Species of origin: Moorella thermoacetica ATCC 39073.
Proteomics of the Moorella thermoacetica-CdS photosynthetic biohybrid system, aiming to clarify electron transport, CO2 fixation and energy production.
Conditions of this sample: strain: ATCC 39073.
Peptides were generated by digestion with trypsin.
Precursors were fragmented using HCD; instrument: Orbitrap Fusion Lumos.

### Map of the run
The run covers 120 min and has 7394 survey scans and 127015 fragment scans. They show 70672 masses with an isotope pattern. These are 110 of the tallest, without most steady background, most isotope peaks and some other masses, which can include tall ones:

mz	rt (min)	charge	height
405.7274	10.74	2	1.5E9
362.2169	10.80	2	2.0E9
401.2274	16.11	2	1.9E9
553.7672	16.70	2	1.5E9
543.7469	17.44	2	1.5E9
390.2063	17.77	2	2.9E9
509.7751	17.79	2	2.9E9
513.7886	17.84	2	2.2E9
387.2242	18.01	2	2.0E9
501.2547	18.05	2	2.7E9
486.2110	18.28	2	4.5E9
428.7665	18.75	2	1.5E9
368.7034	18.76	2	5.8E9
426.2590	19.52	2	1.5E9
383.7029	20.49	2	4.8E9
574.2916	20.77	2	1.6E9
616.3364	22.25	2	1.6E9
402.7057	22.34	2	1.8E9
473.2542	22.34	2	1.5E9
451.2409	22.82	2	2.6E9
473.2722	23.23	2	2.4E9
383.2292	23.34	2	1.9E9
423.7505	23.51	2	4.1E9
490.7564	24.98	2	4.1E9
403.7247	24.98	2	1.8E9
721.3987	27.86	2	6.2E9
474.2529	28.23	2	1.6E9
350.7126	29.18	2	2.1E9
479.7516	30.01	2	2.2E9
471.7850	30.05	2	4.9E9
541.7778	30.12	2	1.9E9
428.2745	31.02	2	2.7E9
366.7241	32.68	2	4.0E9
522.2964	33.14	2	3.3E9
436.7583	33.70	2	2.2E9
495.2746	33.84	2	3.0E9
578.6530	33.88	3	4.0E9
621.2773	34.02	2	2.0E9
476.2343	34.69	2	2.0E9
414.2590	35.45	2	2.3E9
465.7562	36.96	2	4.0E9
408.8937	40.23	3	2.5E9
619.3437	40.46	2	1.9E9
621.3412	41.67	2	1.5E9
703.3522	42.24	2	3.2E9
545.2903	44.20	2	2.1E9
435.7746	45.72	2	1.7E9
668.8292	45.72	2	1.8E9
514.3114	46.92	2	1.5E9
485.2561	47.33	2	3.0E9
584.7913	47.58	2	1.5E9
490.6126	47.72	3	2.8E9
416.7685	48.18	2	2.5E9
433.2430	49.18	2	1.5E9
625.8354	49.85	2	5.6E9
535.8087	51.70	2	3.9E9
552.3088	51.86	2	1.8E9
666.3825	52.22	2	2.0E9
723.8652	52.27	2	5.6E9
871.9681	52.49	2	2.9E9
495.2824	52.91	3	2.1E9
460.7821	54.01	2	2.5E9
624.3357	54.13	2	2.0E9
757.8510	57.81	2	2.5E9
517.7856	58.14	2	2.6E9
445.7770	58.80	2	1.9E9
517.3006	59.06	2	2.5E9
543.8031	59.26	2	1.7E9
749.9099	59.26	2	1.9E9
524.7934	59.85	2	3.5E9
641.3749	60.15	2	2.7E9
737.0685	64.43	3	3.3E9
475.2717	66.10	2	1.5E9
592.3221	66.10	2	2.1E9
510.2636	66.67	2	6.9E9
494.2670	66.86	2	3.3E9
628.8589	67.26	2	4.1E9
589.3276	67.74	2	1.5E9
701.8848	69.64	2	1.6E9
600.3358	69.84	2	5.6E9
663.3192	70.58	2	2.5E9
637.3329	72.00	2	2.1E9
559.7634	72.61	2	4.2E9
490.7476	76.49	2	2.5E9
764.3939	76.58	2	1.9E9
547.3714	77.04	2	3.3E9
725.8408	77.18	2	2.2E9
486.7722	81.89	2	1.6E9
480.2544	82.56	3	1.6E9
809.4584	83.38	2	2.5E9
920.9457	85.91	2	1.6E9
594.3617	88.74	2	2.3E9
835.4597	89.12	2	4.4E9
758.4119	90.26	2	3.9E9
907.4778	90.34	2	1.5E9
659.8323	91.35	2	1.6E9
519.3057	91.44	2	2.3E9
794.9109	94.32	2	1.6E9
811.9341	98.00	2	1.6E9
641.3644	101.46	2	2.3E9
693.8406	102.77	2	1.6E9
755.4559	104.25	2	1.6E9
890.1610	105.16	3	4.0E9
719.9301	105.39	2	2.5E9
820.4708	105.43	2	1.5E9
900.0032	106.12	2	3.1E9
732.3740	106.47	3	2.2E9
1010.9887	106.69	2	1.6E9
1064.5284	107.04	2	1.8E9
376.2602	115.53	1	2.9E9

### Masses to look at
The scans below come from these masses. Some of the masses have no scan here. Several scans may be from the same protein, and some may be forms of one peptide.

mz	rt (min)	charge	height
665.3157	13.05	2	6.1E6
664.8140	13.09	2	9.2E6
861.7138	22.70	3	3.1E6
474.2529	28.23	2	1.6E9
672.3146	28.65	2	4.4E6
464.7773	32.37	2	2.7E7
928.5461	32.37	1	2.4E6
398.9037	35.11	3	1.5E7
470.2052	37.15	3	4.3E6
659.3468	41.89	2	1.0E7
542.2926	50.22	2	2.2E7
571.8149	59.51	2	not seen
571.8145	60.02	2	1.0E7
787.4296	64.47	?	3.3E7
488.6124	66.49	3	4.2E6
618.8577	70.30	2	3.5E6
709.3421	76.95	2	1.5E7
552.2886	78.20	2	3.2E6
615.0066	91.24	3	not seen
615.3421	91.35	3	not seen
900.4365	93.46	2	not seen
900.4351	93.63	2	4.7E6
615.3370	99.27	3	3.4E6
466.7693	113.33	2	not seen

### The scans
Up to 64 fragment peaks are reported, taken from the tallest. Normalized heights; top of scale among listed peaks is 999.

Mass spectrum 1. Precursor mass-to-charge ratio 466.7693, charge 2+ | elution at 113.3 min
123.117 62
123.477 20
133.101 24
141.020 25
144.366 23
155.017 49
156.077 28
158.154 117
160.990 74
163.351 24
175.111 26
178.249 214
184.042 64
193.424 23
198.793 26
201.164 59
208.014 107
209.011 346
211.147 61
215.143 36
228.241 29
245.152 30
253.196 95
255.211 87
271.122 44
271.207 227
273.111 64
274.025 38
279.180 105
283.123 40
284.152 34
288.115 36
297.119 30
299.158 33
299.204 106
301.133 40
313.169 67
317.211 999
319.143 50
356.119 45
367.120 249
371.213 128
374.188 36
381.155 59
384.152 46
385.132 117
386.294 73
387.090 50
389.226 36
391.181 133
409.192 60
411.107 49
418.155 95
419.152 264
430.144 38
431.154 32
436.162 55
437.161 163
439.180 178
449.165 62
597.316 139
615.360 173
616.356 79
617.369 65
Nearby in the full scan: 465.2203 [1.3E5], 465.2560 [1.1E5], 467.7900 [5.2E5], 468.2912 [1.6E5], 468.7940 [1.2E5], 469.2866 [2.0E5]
Interpretation: no peptide assigned

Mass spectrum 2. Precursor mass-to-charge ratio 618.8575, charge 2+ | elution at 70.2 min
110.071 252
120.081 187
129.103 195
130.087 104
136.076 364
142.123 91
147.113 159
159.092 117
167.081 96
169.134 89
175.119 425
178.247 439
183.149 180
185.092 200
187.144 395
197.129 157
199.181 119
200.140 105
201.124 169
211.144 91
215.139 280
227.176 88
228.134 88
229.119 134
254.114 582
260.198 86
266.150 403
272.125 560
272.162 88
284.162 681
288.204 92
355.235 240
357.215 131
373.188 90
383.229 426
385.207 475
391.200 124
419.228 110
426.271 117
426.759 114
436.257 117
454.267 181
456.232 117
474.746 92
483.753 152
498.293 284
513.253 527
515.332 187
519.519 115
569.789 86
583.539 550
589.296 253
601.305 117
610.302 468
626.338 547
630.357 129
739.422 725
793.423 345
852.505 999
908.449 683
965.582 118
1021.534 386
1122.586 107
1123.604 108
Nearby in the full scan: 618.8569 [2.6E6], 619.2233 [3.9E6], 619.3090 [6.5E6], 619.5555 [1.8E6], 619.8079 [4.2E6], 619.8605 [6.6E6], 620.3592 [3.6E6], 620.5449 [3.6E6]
Interpretation: [Acetyl]-ATGIILLGHGSR (prob. 99%)
Source protein: Cobalamin (Vitamin B12) biosynthesis CbiX protein (Moth_1096, Q2RJH9)
Fragment annotation:
y1: 175.119
y4: 456.232
y5: 513.253
y6: 626.338
y7: 739.422
y8: 852.505
y8++: 426.759
y9: 965.582
b3: 272.125
b4: 385.207
b5: 498.293
b3-H2O: 254.114
a4: 357.215
int. TGI: 272.162
imm H: 110.071

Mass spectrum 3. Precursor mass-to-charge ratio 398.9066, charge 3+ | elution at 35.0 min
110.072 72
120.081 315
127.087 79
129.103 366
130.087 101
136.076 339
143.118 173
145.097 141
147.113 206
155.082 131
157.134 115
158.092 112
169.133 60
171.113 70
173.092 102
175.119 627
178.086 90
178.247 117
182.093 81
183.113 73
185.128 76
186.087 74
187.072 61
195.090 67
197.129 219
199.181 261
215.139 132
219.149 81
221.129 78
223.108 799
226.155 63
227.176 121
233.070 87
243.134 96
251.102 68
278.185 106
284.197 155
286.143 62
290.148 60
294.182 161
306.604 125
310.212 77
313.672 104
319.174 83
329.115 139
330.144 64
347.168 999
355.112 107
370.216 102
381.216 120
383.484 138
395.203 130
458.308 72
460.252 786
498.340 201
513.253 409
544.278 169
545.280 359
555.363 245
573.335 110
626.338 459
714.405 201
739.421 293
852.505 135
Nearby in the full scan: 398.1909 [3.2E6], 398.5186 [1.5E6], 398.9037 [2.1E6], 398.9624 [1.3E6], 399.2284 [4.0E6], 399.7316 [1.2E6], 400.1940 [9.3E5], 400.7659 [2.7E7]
Compared with scan 2, the neutral mass is about 42.00 Da lighter. The peaks in common include that scan's y1, y5, y6, y7 and y8.
Interpretation: ATGIILLGHGSR (prob. 90%)
Source protein: Cobalamin (Vitamin B12) biosynthesis CbiX protein (Moth_1096, Q2RJH9)
Fragment annotation:
y1: 175.119
y3: 319.174
y5: 513.253
y6: 626.338
y6++: 313.672
y7: 739.421
y7++: 370.216
y8: 852.505
b2: 173.092
y1-NH3: 158.092
b2-H2O: 155.082
a2: 145.097
int. GII: 284.197
imm H: 110.072

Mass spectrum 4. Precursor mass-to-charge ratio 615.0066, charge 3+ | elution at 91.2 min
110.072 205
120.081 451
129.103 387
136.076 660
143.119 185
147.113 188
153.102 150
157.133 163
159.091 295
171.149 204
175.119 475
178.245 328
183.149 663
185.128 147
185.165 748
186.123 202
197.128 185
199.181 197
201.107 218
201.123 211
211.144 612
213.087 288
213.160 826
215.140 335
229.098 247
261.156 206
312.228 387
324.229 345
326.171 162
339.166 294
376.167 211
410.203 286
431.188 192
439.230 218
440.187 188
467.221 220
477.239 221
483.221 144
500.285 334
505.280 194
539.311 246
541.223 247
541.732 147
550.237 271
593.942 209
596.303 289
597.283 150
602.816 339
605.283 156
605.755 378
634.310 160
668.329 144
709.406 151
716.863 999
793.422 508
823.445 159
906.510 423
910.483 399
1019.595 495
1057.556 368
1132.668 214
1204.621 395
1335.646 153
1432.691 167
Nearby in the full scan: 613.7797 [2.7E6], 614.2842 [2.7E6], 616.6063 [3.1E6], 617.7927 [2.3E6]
Interpretation: IVVVPMFFSNGLHVQR (prob. 99%)
Source protein: Cobalamin (Vitamin B12) biosynthesis CbiX protein (Moth_1096, Q2RJH9)
Fragment annotation:
y1: 175.119
y4: 539.311
y6: 709.406
y7: 823.445
y8: 910.483
y9: 1057.556
y10: 1204.621
y10++: 602.816
y11: 1335.646
y11++: 668.329
y12++: 716.863
b2: 213.160
b3: 312.228
a2: 185.165
int. PMF: 376.167
imm H: 110.072
imm F: 120.081

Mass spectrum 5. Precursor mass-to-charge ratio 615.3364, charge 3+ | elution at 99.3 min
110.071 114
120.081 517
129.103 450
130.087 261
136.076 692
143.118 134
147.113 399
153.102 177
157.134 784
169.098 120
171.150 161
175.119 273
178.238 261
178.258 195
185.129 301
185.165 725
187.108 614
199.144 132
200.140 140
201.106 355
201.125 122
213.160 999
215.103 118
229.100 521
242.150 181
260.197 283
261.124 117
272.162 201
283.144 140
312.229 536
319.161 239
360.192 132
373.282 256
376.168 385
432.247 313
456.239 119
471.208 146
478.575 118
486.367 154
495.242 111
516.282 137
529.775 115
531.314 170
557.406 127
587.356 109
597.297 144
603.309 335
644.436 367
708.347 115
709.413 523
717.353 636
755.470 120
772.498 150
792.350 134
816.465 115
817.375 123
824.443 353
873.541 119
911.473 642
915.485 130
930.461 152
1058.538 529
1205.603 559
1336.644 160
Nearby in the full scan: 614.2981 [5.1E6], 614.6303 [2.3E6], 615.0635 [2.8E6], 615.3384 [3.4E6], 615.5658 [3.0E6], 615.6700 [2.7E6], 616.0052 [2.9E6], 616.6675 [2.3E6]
Against scan 4, the neutral mass is about 0.99 Da heavier. Shared peaks include that scan's b2, b3, y1 and y6. Shifted by that mass, divided by the ion's charge: that scan's y7 to 824.443, y8 to 911.473, y9 to 1058.538, y10 to 1205.603, y10++ to 603.309.
Interpretation: IVVVPMFFSN[Deamidated]GLHVQR (prob. 99%)
Source protein: Cobalamin (Vitamin B12) biosynthesis CbiX protein (Moth_1096, Q2RJH9)
Fragment annotation:
y1: 175.119
y6: 709.413
y7: 824.443
y8: 911.473
y8++: 456.239
y9: 1058.538
y9++: 529.775
y10: 1205.603
y10++: 603.309
y11: 1336.644
y12++: 717.353
b2: 213.160
b3: 312.229
y12-H2O++: 708.347
a2: 185.165
int. VV-CO: 171.150
int. VV: 199.144
int. PM-CO: 201.106
int. PM: 229.100
int. PMF: 376.168
imm H: 110.071
imm F: 120.081

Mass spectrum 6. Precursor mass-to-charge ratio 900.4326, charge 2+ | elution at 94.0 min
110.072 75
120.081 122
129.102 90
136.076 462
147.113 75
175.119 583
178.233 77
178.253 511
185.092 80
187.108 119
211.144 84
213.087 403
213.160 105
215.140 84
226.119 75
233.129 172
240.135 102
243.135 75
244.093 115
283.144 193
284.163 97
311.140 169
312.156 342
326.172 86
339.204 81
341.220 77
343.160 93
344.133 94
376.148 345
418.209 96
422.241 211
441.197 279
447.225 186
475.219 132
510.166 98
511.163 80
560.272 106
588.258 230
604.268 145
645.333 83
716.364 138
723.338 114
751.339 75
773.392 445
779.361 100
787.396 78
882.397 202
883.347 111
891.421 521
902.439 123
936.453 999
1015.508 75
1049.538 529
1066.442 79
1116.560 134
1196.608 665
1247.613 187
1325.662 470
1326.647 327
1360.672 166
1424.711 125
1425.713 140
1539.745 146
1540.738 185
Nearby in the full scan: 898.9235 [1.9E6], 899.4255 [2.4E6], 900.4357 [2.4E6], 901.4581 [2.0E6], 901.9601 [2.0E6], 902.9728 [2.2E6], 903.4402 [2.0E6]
Interpretation: YPDVEFIYGANLGADR (prob. 99%)
Source protein: Cobalamin (Vitamin B12) biosynthesis CbiX protein (Moth_1096, Q2RJH9)
Fragment annotation:
y1: 175.119
y4: 418.209
y6: 645.333
y7: 716.364
y8: 773.392
y9: 936.453
y10: 1049.538
y11: 1196.608
y12: 1325.662
y13: 1424.711
y14: 1539.745
b3: 376.148
b4: 475.219
b5: 604.268
b6: 751.339
a2: 233.129
a4: 447.225
a6: 723.338
precursor-H2O++: 891.421
int. PD-CO: 185.092
int. PD: 213.087
int. GAD: 244.093
int. PDV: 312.156
int. PDVE: 441.197
imm F: 120.081
imm Y: 136.076
y13 iso1: 1425.713
y14 iso1: 1540.738

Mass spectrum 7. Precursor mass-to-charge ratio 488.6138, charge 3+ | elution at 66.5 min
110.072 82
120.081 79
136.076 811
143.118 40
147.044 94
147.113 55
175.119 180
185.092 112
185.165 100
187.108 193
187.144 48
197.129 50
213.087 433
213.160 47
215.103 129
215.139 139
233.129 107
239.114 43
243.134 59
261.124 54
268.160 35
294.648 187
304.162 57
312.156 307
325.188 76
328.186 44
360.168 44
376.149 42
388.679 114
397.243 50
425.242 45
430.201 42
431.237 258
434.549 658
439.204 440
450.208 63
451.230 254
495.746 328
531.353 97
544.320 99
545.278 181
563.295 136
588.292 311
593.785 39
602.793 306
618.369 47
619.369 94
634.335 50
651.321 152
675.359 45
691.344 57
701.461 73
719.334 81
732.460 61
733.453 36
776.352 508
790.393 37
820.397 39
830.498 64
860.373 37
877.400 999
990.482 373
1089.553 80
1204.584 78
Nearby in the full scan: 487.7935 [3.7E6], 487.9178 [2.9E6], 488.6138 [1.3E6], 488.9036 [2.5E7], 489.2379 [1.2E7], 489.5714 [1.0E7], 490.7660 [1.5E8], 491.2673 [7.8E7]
Interpretation: THPNLAEGIATLVK (prob. 90%)
Source protein: Cobalamin (Vitamin B12) biosynthesis CbiX protein (Moth_1096, Q2RJH9)
Fragment annotation:
y1: 147.113
y5: 531.353
y7: 701.461
y8: 830.498
b2: 239.114
b4: 450.208
b5: 563.295
b6: 634.335
b8: 820.397
b5-H2O: 545.278
imm H: 110.072
Another precursor seems to contribute: YPDVITGMHFER (3+), giving y1 175.119, b2 261.124, y2 304.162, b3 376.149, y3 451.230, y4 588.292, y5 719.334, y6 776.352, y7 877.400, y8 990.482, y9 1089.553, y10 1204.584

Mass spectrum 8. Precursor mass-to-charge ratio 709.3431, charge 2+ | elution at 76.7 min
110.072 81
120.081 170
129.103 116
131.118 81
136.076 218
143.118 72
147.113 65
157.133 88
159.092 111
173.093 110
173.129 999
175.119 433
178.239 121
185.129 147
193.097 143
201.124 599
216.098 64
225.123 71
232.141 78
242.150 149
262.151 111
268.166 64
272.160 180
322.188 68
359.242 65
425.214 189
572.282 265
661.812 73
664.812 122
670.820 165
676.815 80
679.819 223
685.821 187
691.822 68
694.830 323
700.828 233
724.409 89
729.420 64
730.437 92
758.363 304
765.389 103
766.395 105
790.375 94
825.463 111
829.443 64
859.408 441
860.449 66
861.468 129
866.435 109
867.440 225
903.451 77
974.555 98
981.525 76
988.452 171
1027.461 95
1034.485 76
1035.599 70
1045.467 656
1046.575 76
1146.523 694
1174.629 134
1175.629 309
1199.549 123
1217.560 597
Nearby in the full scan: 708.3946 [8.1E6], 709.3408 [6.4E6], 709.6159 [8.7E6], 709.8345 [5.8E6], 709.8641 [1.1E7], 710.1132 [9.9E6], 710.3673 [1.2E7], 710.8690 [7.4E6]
Interpretation: SLATGETWFYSR (prob. 99%)
Source protein: Histidine biosynthesis bifunctional protein HisIE (hisI, Q2RGW3)
Fragment annotation:
y1: 175.119
y2: 262.151
y3: 425.214
y4: 572.282
y5: 758.363
y6: 859.408
y7: 988.452
y8: 1045.467
y9: 1146.523
y10: 1217.560
b2: 201.124
b3: 272.160
y8-H2O: 1027.461
y10-H2O: 1199.549
a2: 173.129
precursor-NH3++: 700.828
int. LA-CO: 157.133
int. AT: 173.093
int. LA: 185.129
imm F: 120.081
imm Y: 136.076
imm W: 159.092

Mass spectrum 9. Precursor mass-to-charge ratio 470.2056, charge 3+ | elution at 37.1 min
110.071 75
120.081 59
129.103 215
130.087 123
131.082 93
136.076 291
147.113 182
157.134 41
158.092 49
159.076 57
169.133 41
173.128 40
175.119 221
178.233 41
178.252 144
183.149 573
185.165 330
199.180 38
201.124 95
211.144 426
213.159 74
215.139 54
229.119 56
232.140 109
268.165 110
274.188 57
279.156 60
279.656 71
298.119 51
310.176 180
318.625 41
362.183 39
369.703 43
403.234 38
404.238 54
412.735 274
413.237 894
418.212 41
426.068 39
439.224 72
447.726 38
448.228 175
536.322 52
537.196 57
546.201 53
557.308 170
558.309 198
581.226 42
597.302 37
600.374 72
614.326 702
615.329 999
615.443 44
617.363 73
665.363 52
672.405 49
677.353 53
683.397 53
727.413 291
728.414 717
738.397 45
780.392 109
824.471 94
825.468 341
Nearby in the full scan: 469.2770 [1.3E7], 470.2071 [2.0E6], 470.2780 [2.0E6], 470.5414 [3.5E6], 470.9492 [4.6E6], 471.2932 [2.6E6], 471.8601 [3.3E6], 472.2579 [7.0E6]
Interpretation: unknown

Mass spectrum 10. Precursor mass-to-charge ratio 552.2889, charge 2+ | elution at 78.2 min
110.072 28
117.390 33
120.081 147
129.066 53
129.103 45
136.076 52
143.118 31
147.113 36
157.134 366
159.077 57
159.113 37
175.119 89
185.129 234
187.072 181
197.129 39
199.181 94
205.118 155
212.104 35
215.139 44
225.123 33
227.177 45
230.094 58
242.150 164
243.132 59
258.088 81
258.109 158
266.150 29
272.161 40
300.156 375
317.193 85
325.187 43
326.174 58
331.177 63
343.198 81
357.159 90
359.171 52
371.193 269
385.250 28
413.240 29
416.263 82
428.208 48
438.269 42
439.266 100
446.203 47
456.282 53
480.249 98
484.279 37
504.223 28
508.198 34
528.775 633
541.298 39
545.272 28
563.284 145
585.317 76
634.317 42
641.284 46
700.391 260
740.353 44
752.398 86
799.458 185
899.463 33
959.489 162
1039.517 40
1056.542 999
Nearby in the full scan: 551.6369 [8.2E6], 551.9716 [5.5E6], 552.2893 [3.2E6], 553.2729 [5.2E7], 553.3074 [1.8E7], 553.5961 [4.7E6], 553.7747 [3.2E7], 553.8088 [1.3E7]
Interpretation: IQEVAPGGFSV (prob. 99%)
Source protein: Cobalamin (Vitamin B12) biosynthesis CbiX protein (Moth_1096, Q2RJH9)
Fragment annotation:
y2: 205.118
y6: 563.284
y7: 634.317
b2: 242.150
b3: 371.193
b5: 541.298
b8: 752.398
b9: 899.463
y6-H2O: 545.272
b2-NH3: 225.123
a3: 343.198
imm F: 120.081
Another precursor seems to contribute: IAGELLPC[Carbamidomethyl]VFHVAAR (3+), giving y1 175.119, b2 185.129, y3 317.193, y4 416.263, b5 484.279, y6 700.391, y7 799.458, y8 959.489, y9 1056.542

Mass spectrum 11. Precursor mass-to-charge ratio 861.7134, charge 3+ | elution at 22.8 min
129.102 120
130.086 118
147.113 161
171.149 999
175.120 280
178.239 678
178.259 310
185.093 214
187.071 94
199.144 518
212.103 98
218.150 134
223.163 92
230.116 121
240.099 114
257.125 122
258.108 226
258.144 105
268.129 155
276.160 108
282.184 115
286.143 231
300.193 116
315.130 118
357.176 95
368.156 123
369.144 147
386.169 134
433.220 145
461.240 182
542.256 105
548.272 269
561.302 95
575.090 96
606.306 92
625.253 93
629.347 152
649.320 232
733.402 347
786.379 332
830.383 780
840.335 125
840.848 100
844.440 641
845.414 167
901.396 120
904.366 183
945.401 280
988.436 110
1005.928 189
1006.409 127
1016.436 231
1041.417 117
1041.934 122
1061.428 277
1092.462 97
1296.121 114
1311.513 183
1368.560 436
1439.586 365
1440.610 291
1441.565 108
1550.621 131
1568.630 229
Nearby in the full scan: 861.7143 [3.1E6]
Interpretation: VVTTTAGEQQEAGSYC[Carbamidomethyl]DHTSGQEK (prob. 99%)
Source protein: Histidine biosynthesis bifunctional protein HisIE (hisI, Q2RGW3)
Fragment annotation:
y1: 147.113
y2: 276.160
y4: 461.240
y5: 548.272
y6: 649.320
y7: 786.379
y8: 901.396
y9: 1061.428
y11: 1311.513
y12: 1368.560
y13: 1439.586
y14: 1568.630
y18++: 1005.928
y19++: 1041.417
b2: 199.144
b3: 300.193
y1-H2O: 129.102
y1-NH3: 130.086
y2-H2O: 258.144
y14-H2O: 1550.621
y15-NH3++: 840.335
y16-NH3++: 904.366
b3-H2O: 282.184
a2: 171.149
int. GE: 187.071
int. TAG-H2O: 212.103
int. TAG: 230.116
int. EQ-H2O: 240.099
int. QQ: 257.125
int. EQ: 258.108
int. GEQ: 315.130
int. EQQ-H2O: 368.156
int. EQQ: 386.169

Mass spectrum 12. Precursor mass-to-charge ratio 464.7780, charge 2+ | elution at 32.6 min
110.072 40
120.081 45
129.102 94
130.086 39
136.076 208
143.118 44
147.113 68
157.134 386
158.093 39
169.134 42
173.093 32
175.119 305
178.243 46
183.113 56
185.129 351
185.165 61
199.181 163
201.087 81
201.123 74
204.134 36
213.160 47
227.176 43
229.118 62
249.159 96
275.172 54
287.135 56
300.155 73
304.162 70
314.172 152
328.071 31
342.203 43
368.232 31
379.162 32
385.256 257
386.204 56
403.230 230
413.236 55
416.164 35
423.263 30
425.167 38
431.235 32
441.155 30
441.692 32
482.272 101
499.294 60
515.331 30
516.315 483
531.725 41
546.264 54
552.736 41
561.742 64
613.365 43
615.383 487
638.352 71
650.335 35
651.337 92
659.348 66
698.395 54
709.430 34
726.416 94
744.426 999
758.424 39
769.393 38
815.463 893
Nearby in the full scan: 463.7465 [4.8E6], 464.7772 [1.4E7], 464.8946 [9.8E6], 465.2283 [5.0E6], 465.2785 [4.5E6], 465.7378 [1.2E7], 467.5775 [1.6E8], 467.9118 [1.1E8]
Interpretation: IAEVIVER (prob. 99%)
Source protein: Cobalamin (Vitamin B12) biosynthesis CbiX protein (Moth_1096, Q2RJH9)
Fragment annotation:
y1: 175.119
y2: 304.162
y3: 403.230
y4: 516.315
y5: 615.383
y6: 744.426
y7: 815.463
b2: 185.129
b3: 314.172
b4: 413.236
y1-NH3: 158.093
y2-NH3: 287.135
y3-NH3: 386.204
y6-H2O: 726.416
a2: 157.134
int. AE-CO: 173.093
int. VI-CO: 185.165
int. AE: 201.087
int. EV-CO: 201.123
int. VI: 213.160
int. EV: 229.118
int. AEV: 300.155
int. EVI: 342.203

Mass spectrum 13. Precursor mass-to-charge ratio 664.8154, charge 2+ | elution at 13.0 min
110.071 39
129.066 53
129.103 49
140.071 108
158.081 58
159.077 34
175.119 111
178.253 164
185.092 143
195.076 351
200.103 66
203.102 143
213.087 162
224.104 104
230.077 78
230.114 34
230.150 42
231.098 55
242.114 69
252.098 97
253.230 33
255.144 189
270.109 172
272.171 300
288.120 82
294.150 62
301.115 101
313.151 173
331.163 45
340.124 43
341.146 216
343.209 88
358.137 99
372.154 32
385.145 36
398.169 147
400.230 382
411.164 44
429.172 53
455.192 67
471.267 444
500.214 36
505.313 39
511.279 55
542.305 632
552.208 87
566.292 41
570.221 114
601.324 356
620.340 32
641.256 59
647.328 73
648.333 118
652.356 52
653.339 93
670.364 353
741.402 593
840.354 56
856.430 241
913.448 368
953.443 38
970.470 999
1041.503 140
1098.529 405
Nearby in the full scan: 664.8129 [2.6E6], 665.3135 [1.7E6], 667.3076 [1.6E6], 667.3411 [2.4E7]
Interpretation: ETGAGGDAQAAGAPR (prob. 99%)
Source protein: Histidine biosynthesis bifunctional protein HisIE (hisI, Q2RGW3)
Fragment annotation:
y1: 175.119
y2: 272.171
y3: 343.209
y4: 400.230
y5: 471.267
y6: 542.305
y7: 670.364
y8: 741.402
y9: 856.430
y10: 913.448
y11: 970.470
y12: 1041.503
y13: 1098.529
b2: 231.098
b3: 288.120
y2-NH3: 255.144
y7-NH3: 653.339
y11-NH3: 953.443
b2-H2O: 213.087
b3-H2O: 270.109
b4-H2O: 341.146
b5-H2O: 398.169
b6-H2O: 455.192
b7-H2O: 570.221
b8-H2O: 641.256
b10-H2O: 840.354
a2: 203.102
int. GA: 129.066
int. TG: 159.077
int. AQ: 200.103
int. GGD: 230.077
int. TGA: 230.114
int. AGGD: 301.115
int. GDAQ: 372.154

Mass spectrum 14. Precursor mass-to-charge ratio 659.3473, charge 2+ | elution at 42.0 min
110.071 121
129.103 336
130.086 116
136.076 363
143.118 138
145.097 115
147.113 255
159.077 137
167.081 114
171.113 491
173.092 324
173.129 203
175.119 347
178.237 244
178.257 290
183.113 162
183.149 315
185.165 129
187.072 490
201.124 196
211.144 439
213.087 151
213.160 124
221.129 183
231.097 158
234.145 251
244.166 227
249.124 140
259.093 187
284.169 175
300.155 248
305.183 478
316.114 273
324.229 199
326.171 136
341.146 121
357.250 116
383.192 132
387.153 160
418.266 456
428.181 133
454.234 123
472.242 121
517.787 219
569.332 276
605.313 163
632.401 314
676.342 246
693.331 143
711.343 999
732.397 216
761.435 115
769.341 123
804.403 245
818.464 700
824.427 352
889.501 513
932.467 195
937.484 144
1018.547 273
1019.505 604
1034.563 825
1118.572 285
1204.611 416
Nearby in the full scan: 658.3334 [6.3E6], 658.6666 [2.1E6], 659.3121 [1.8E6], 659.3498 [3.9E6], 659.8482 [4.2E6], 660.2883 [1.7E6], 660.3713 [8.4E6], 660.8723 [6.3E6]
Interpretation: IGEEAGETIIASK (prob. 99%)
Source protein: Histidine biosynthesis bifunctional protein HisIE (hisI, Q2RGW3)
Fragment annotation:
y1: 147.113
y2: 234.145
y3: 305.183
y4: 418.266
y6: 632.401
y7: 761.435
y8: 818.464
y9: 889.501
y10: 1018.547
y12: 1204.611
b2: 171.113
b3: 300.155
y1-H2O: 129.103
y1-NH3: 130.086
b8-H2O: 769.341
a2: 143.118
int. GEE: 316.114
int. GEEA: 387.153
Another precursor seems to contribute: VTVSQQAMAEVR (2+), giving y1 175.119, b2 201.124, y5 605.313, y6 676.342, y7 804.403, y8 932.467, y10 1118.572

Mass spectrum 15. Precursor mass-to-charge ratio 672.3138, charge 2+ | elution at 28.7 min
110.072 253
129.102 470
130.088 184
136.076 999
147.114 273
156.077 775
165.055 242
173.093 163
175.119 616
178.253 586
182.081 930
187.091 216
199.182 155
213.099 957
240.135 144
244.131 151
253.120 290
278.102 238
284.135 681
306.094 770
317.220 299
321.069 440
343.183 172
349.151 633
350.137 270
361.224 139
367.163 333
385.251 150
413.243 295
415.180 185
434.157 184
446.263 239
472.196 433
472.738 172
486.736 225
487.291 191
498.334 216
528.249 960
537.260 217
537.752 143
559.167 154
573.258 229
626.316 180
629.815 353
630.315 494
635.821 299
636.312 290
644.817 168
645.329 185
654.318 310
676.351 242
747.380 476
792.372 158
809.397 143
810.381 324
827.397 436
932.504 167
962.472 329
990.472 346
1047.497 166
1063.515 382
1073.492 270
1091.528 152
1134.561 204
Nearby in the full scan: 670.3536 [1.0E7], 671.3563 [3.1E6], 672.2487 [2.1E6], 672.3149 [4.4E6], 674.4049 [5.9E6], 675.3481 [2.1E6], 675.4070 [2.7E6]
Interpretation: QATRPEGSYTAY (prob. 70%); or something else (prob. 30%)
Source protein: Histidine biosynthesis bifunctional protein HisIE (hisI, Q2RGW3), if the peptide is right
Fragment annotation:
y1: 182.081
y2: 253.120
b8: 827.397
b9: 990.472
b10: 1091.528
b8-H2O: 809.397
b8-NH3: 810.381
b9-H2O++: 486.736
b10-H2O: 1073.492
b10-H2O++: 537.260
b10-NH3++: 537.752
b11-NH3++: 573.258
a9: 962.472
a10: 1063.515
imm Y: 136.076

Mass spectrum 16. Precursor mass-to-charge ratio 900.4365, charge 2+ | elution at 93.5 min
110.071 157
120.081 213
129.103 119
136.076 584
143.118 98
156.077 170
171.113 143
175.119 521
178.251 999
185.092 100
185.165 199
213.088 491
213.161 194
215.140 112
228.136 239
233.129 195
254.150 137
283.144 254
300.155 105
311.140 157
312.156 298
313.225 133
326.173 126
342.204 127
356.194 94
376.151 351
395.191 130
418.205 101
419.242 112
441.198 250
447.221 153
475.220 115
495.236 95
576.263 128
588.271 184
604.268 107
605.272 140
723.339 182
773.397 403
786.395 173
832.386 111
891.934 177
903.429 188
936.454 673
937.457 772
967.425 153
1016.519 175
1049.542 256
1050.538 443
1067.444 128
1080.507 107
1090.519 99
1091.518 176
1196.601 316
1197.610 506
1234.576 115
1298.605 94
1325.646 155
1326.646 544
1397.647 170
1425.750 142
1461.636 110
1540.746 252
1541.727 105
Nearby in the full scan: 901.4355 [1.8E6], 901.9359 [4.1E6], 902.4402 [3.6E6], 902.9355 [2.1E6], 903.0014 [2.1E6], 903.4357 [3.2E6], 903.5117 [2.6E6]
The same precursor as scan 6. The peaks in common include that scan's b5, y1, y4, y8, y9, y10, y11 and y12.
Interpretation: YPDVEFIYGANLGADR (prob. 99%)
Source protein: Cobalamin (Vitamin B12) biosynthesis CbiX protein (Moth_1096, Q2RJH9)
Fragment annotation:
y1: 175.119
y4: 418.205
y8: 773.397
y9: 936.454
y10: 1049.542
y11: 1196.601
y12: 1325.646
b3: 376.151
b4: 475.220
b5: 604.268
a2: 233.129
a4: 447.221
a5: 576.263
int. PDV: 312.156
int. GANL: 356.194
int. PDVE: 441.198
int. PDVEF: 588.271
imm F: 120.081
imm Y: 136.076
y9 iso1: 937.457

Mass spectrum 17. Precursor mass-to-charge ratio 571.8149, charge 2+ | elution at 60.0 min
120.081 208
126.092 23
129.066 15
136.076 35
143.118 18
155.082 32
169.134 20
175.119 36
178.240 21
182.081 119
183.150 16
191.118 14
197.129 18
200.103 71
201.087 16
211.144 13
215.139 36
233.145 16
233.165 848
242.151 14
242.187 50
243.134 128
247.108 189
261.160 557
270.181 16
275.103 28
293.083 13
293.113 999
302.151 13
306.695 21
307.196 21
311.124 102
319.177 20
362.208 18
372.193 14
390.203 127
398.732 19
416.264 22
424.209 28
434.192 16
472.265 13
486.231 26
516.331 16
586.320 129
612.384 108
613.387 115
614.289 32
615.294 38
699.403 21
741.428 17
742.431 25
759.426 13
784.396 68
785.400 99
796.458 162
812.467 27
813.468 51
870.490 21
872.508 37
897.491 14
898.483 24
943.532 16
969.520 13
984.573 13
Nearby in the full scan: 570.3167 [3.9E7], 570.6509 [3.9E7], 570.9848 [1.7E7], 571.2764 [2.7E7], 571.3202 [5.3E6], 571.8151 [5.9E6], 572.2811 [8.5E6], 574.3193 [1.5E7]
Interpretation: GAAFPLPEGVGK (prob. 90%)
Source protein: Histidine biosynthesis bifunctional protein HisIE (hisI, Q2RGW3)
Fragment annotation:
y6: 586.320
y7: 699.403
y8: 796.458
y8++: 398.732
y9: 943.532
y9++: 472.265
b2: 129.066
b3: 200.103
imm F: 120.081
Another precursor seems to contribute: DRVDQLGIAEPVIQR (3+), giving y1 175.119, y3 416.264, b4 486.231, y5 612.384, b5 614.289, y6 741.428, b7 784.396, y7 812.467

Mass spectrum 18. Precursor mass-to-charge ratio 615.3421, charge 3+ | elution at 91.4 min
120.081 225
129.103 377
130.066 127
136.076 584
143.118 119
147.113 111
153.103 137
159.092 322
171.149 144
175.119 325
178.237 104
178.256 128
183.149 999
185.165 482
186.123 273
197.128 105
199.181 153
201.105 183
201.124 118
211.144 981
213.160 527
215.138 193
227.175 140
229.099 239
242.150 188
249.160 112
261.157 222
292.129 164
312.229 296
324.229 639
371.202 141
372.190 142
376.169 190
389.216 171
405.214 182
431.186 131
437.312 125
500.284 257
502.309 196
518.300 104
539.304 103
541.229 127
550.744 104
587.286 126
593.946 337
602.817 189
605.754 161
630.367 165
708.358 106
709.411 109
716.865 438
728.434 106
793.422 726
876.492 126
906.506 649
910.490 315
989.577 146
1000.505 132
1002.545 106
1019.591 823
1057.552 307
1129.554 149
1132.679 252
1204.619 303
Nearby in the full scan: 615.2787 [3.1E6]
Interpretation: IVVVPMFFSNGLHVQR with an M+1 precursor (prob. 99%)
Source protein: Cobalamin (Vitamin B12) biosynthesis CbiX protein (Moth_1096, Q2RJH9)
Fragment annotation:
y1: 175.119
y4: 539.304
y6: 709.411
y8: 910.490
y9: 1057.552
y10: 1204.619
y10++: 602.817
y12++: 716.865
b2: 213.160
b3: 312.229
y12-NH3++: 708.358
b9-H2O: 1002.545
a2: 185.165
int. SNGL: 372.190
int. PMF: 376.169
imm F: 120.081

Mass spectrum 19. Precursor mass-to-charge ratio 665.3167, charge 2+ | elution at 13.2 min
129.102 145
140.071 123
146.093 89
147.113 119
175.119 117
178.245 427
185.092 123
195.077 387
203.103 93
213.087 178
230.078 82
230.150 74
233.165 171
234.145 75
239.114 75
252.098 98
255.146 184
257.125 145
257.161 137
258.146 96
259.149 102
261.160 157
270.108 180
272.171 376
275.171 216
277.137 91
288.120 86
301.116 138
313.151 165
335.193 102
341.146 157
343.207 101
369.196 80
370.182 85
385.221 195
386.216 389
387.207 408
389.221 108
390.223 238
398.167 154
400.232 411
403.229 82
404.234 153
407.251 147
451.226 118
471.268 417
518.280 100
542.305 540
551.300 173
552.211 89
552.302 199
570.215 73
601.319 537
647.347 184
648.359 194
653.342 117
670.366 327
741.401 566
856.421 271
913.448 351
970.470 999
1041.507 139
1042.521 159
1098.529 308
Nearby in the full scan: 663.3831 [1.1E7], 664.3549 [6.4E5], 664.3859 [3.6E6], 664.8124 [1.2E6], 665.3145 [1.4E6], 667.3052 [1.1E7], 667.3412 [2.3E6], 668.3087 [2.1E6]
Interpretation: ETGAGGDAQAAGAPR with an M+1 precursor (prob. 99%)
Source protein: Histidine biosynthesis bifunctional protein HisIE (hisI, Q2RGW3)
Fragment annotation:
y1: 175.119
y2: 272.171
y3: 343.207
y4: 400.232
y5: 471.268
y6: 542.305
y7: 670.366
y8: 741.401
y9: 856.421
y10: 913.448
y11: 970.470
y12: 1041.507
y13: 1098.529
b3: 288.120
y2-NH3: 255.146
y7-NH3: 653.342
b2-H2O: 213.087
b3-H2O: 270.108
b4-H2O: 341.146
b5-H2O: 398.167
b7-H2O: 570.215
a2: 203.103
int. GGD: 230.078
int. AGGD: 301.116

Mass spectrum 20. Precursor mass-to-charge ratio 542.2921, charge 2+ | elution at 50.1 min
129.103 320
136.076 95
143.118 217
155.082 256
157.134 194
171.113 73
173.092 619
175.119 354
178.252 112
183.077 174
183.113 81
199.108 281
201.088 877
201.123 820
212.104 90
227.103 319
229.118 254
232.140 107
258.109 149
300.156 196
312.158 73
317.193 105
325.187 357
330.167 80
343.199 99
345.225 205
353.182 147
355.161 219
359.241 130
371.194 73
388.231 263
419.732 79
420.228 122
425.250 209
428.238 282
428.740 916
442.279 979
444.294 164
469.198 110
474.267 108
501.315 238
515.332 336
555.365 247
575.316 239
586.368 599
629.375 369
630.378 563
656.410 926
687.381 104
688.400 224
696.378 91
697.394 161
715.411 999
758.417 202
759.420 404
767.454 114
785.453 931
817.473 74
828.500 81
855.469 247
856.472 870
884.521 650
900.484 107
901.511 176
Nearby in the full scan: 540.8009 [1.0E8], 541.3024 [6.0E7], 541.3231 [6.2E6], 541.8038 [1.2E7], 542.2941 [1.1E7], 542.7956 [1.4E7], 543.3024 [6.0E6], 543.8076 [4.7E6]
Interpretation: DIPEQLAAAR (prob. 99%)
Source protein: Cobalamin (Vitamin B12) biosynthesis CbiX protein (Moth_1096, Q2RJH9)
Fragment annotation:
y1: 175.119
y3: 317.193
y4: 388.231
y5: 501.315
y6: 629.375
y7: 758.417
y8: 855.469
y8++: 428.238
b2: 229.118
a2: 201.123
Another precursor seems to contribute: AEVETLPGLR (2+), giving b2 201.088, b3 300.156, y3 345.225, y4 442.279, y5 555.365, y6 656.410, y7 785.453, y8 884.521

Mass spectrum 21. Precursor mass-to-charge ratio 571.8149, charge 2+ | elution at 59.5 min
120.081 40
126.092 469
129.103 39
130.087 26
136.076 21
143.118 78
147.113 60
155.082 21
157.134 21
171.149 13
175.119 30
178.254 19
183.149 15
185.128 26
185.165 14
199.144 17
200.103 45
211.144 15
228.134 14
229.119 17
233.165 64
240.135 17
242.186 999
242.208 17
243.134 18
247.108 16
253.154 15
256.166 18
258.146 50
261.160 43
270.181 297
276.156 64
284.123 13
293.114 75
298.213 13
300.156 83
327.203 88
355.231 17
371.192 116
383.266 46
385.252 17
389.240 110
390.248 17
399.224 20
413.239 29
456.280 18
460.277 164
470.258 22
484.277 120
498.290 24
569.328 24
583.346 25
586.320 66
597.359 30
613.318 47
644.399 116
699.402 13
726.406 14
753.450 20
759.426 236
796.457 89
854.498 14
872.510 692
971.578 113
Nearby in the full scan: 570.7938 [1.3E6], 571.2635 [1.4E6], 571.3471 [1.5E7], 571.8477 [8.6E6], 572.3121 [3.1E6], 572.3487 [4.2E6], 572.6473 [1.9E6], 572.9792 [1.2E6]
Same precursor as scan 17 and at about the same time. The peaks in common include scan 17's b3, y6, y7 and y8.
Interpretation: GAAFPLPEGVGK (prob. 90%)
Source protein: Histidine biosynthesis bifunctional protein HisIE (hisI, Q2RGW3)
Fragment annotation:
y1: 147.113
y6: 586.320
y7: 699.402
y8: 796.457
b3: 200.103
y1-H2O: 129.103
y1-NH3: 130.087
imm F: 120.081

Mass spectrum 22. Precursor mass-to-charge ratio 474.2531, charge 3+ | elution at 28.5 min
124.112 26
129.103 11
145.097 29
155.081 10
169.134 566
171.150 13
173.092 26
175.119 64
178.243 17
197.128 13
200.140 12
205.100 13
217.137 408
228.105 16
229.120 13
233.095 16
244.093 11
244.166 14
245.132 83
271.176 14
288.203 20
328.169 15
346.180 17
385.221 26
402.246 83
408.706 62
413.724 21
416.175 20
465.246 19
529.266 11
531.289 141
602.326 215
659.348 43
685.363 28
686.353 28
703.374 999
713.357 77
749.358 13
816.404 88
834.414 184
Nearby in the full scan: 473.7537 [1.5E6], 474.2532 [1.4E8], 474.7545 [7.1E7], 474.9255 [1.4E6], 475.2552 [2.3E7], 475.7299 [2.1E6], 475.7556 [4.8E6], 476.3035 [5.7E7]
Interpretation: no reliable match
Part of the spectrum fits: LMTAENIR (2+), giving y1 175.119, b2 245.132, y2 288.203, b3 346.180, y3 402.246, y4 531.289, y5 602.326, y6 703.374, y7 834.414

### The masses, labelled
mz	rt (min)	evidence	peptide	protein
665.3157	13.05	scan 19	ETGAGGDAQAAGAPR with an M+1 precursor	hisI
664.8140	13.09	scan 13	ETGAGGDAQAAGAPR	hisI
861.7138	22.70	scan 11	VVTTTAGEQQEAGSYC[Carbamidomethyl]DHTSGQEK	hisI
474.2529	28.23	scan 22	unlabelled	-
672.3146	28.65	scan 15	QATRPEGSYTAY (uncertain)	hisI, if the peptide is right
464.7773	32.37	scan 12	IAEVIVER	Cobalamin (Vitamin B12) biosynthesis CbiX protein (Q2RJH9)
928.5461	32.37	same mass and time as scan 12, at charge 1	IAEVIVER	Cobalamin (Vitamin B12) biosynthesis CbiX protein (Q2RJH9)
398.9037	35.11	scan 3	ATGIILLGHGSR	Cobalamin (Vitamin B12) biosynthesis CbiX protein (Q2RJH9)
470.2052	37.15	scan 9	unlabelled	-
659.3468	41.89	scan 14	IGEEAGETIIASK	hisI
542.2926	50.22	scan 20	DIPEQLAAAR	Cobalamin (Vitamin B12) biosynthesis CbiX protein (Q2RJH9)
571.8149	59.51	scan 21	GAAFPLPEGVGK	hisI
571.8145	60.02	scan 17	GAAFPLPEGVGK	hisI
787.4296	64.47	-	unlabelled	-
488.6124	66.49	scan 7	THPNLAEGIATLVK	Cobalamin (Vitamin B12) biosynthesis CbiX protein (Q2RJH9)
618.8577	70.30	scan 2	[Acetyl]-ATGIILLGHGSR	Cobalamin (Vitamin B12) biosynthesis CbiX protein (Q2RJH9)
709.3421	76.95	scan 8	SLATGETWFYSR	hisI
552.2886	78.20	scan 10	IQEVAPGGFSV	Cobalamin (Vitamin B12) biosynthesis CbiX protein (Q2RJH9)
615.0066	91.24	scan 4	IVVVPMFFSNGLHVQR	Cobalamin (Vitamin B12) biosynthesis CbiX protein (Q2RJH9)
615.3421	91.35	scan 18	IVVVPMFFSNGLHVQR with an M+1 precursor	Cobalamin (Vitamin B12) biosynthesis CbiX protein (Q2RJH9)
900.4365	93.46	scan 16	YPDVEFIYGANLGADR	Cobalamin (Vitamin B12) biosynthesis CbiX protein (Q2RJH9)
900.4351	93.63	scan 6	YPDVEFIYGANLGADR	Cobalamin (Vitamin B12) biosynthesis CbiX protein (Q2RJH9)
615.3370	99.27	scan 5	IVVVPMFFSN[Deamidated]GLHVQR	Cobalamin (Vitamin B12) biosynthesis CbiX protein (Q2RJH9)
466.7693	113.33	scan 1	unlabelled	-

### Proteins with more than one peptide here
- Scans 2, 3, 4, 5, 6, 7, 10, 12, 16, 18 and 20: 7 peptides of Cobalamin (Vitamin B12) biosynthesis CbiX protein (Moth_1096, Q2RJH9). These scans cover residues 2-13, 45-58, 64-89, 92-107 and 109-127 of its 127 residues.
- Scans 8, 11, 13, 14, 17, 19 and 21: 5 peptides of Histidine biosynthesis bifunctional protein HisIE (hisI, Q2RGW3). These scans cover residues 43-54, 116-142, 152-175 and 230-242 of its 282 residues. Scan 15 may belong here too.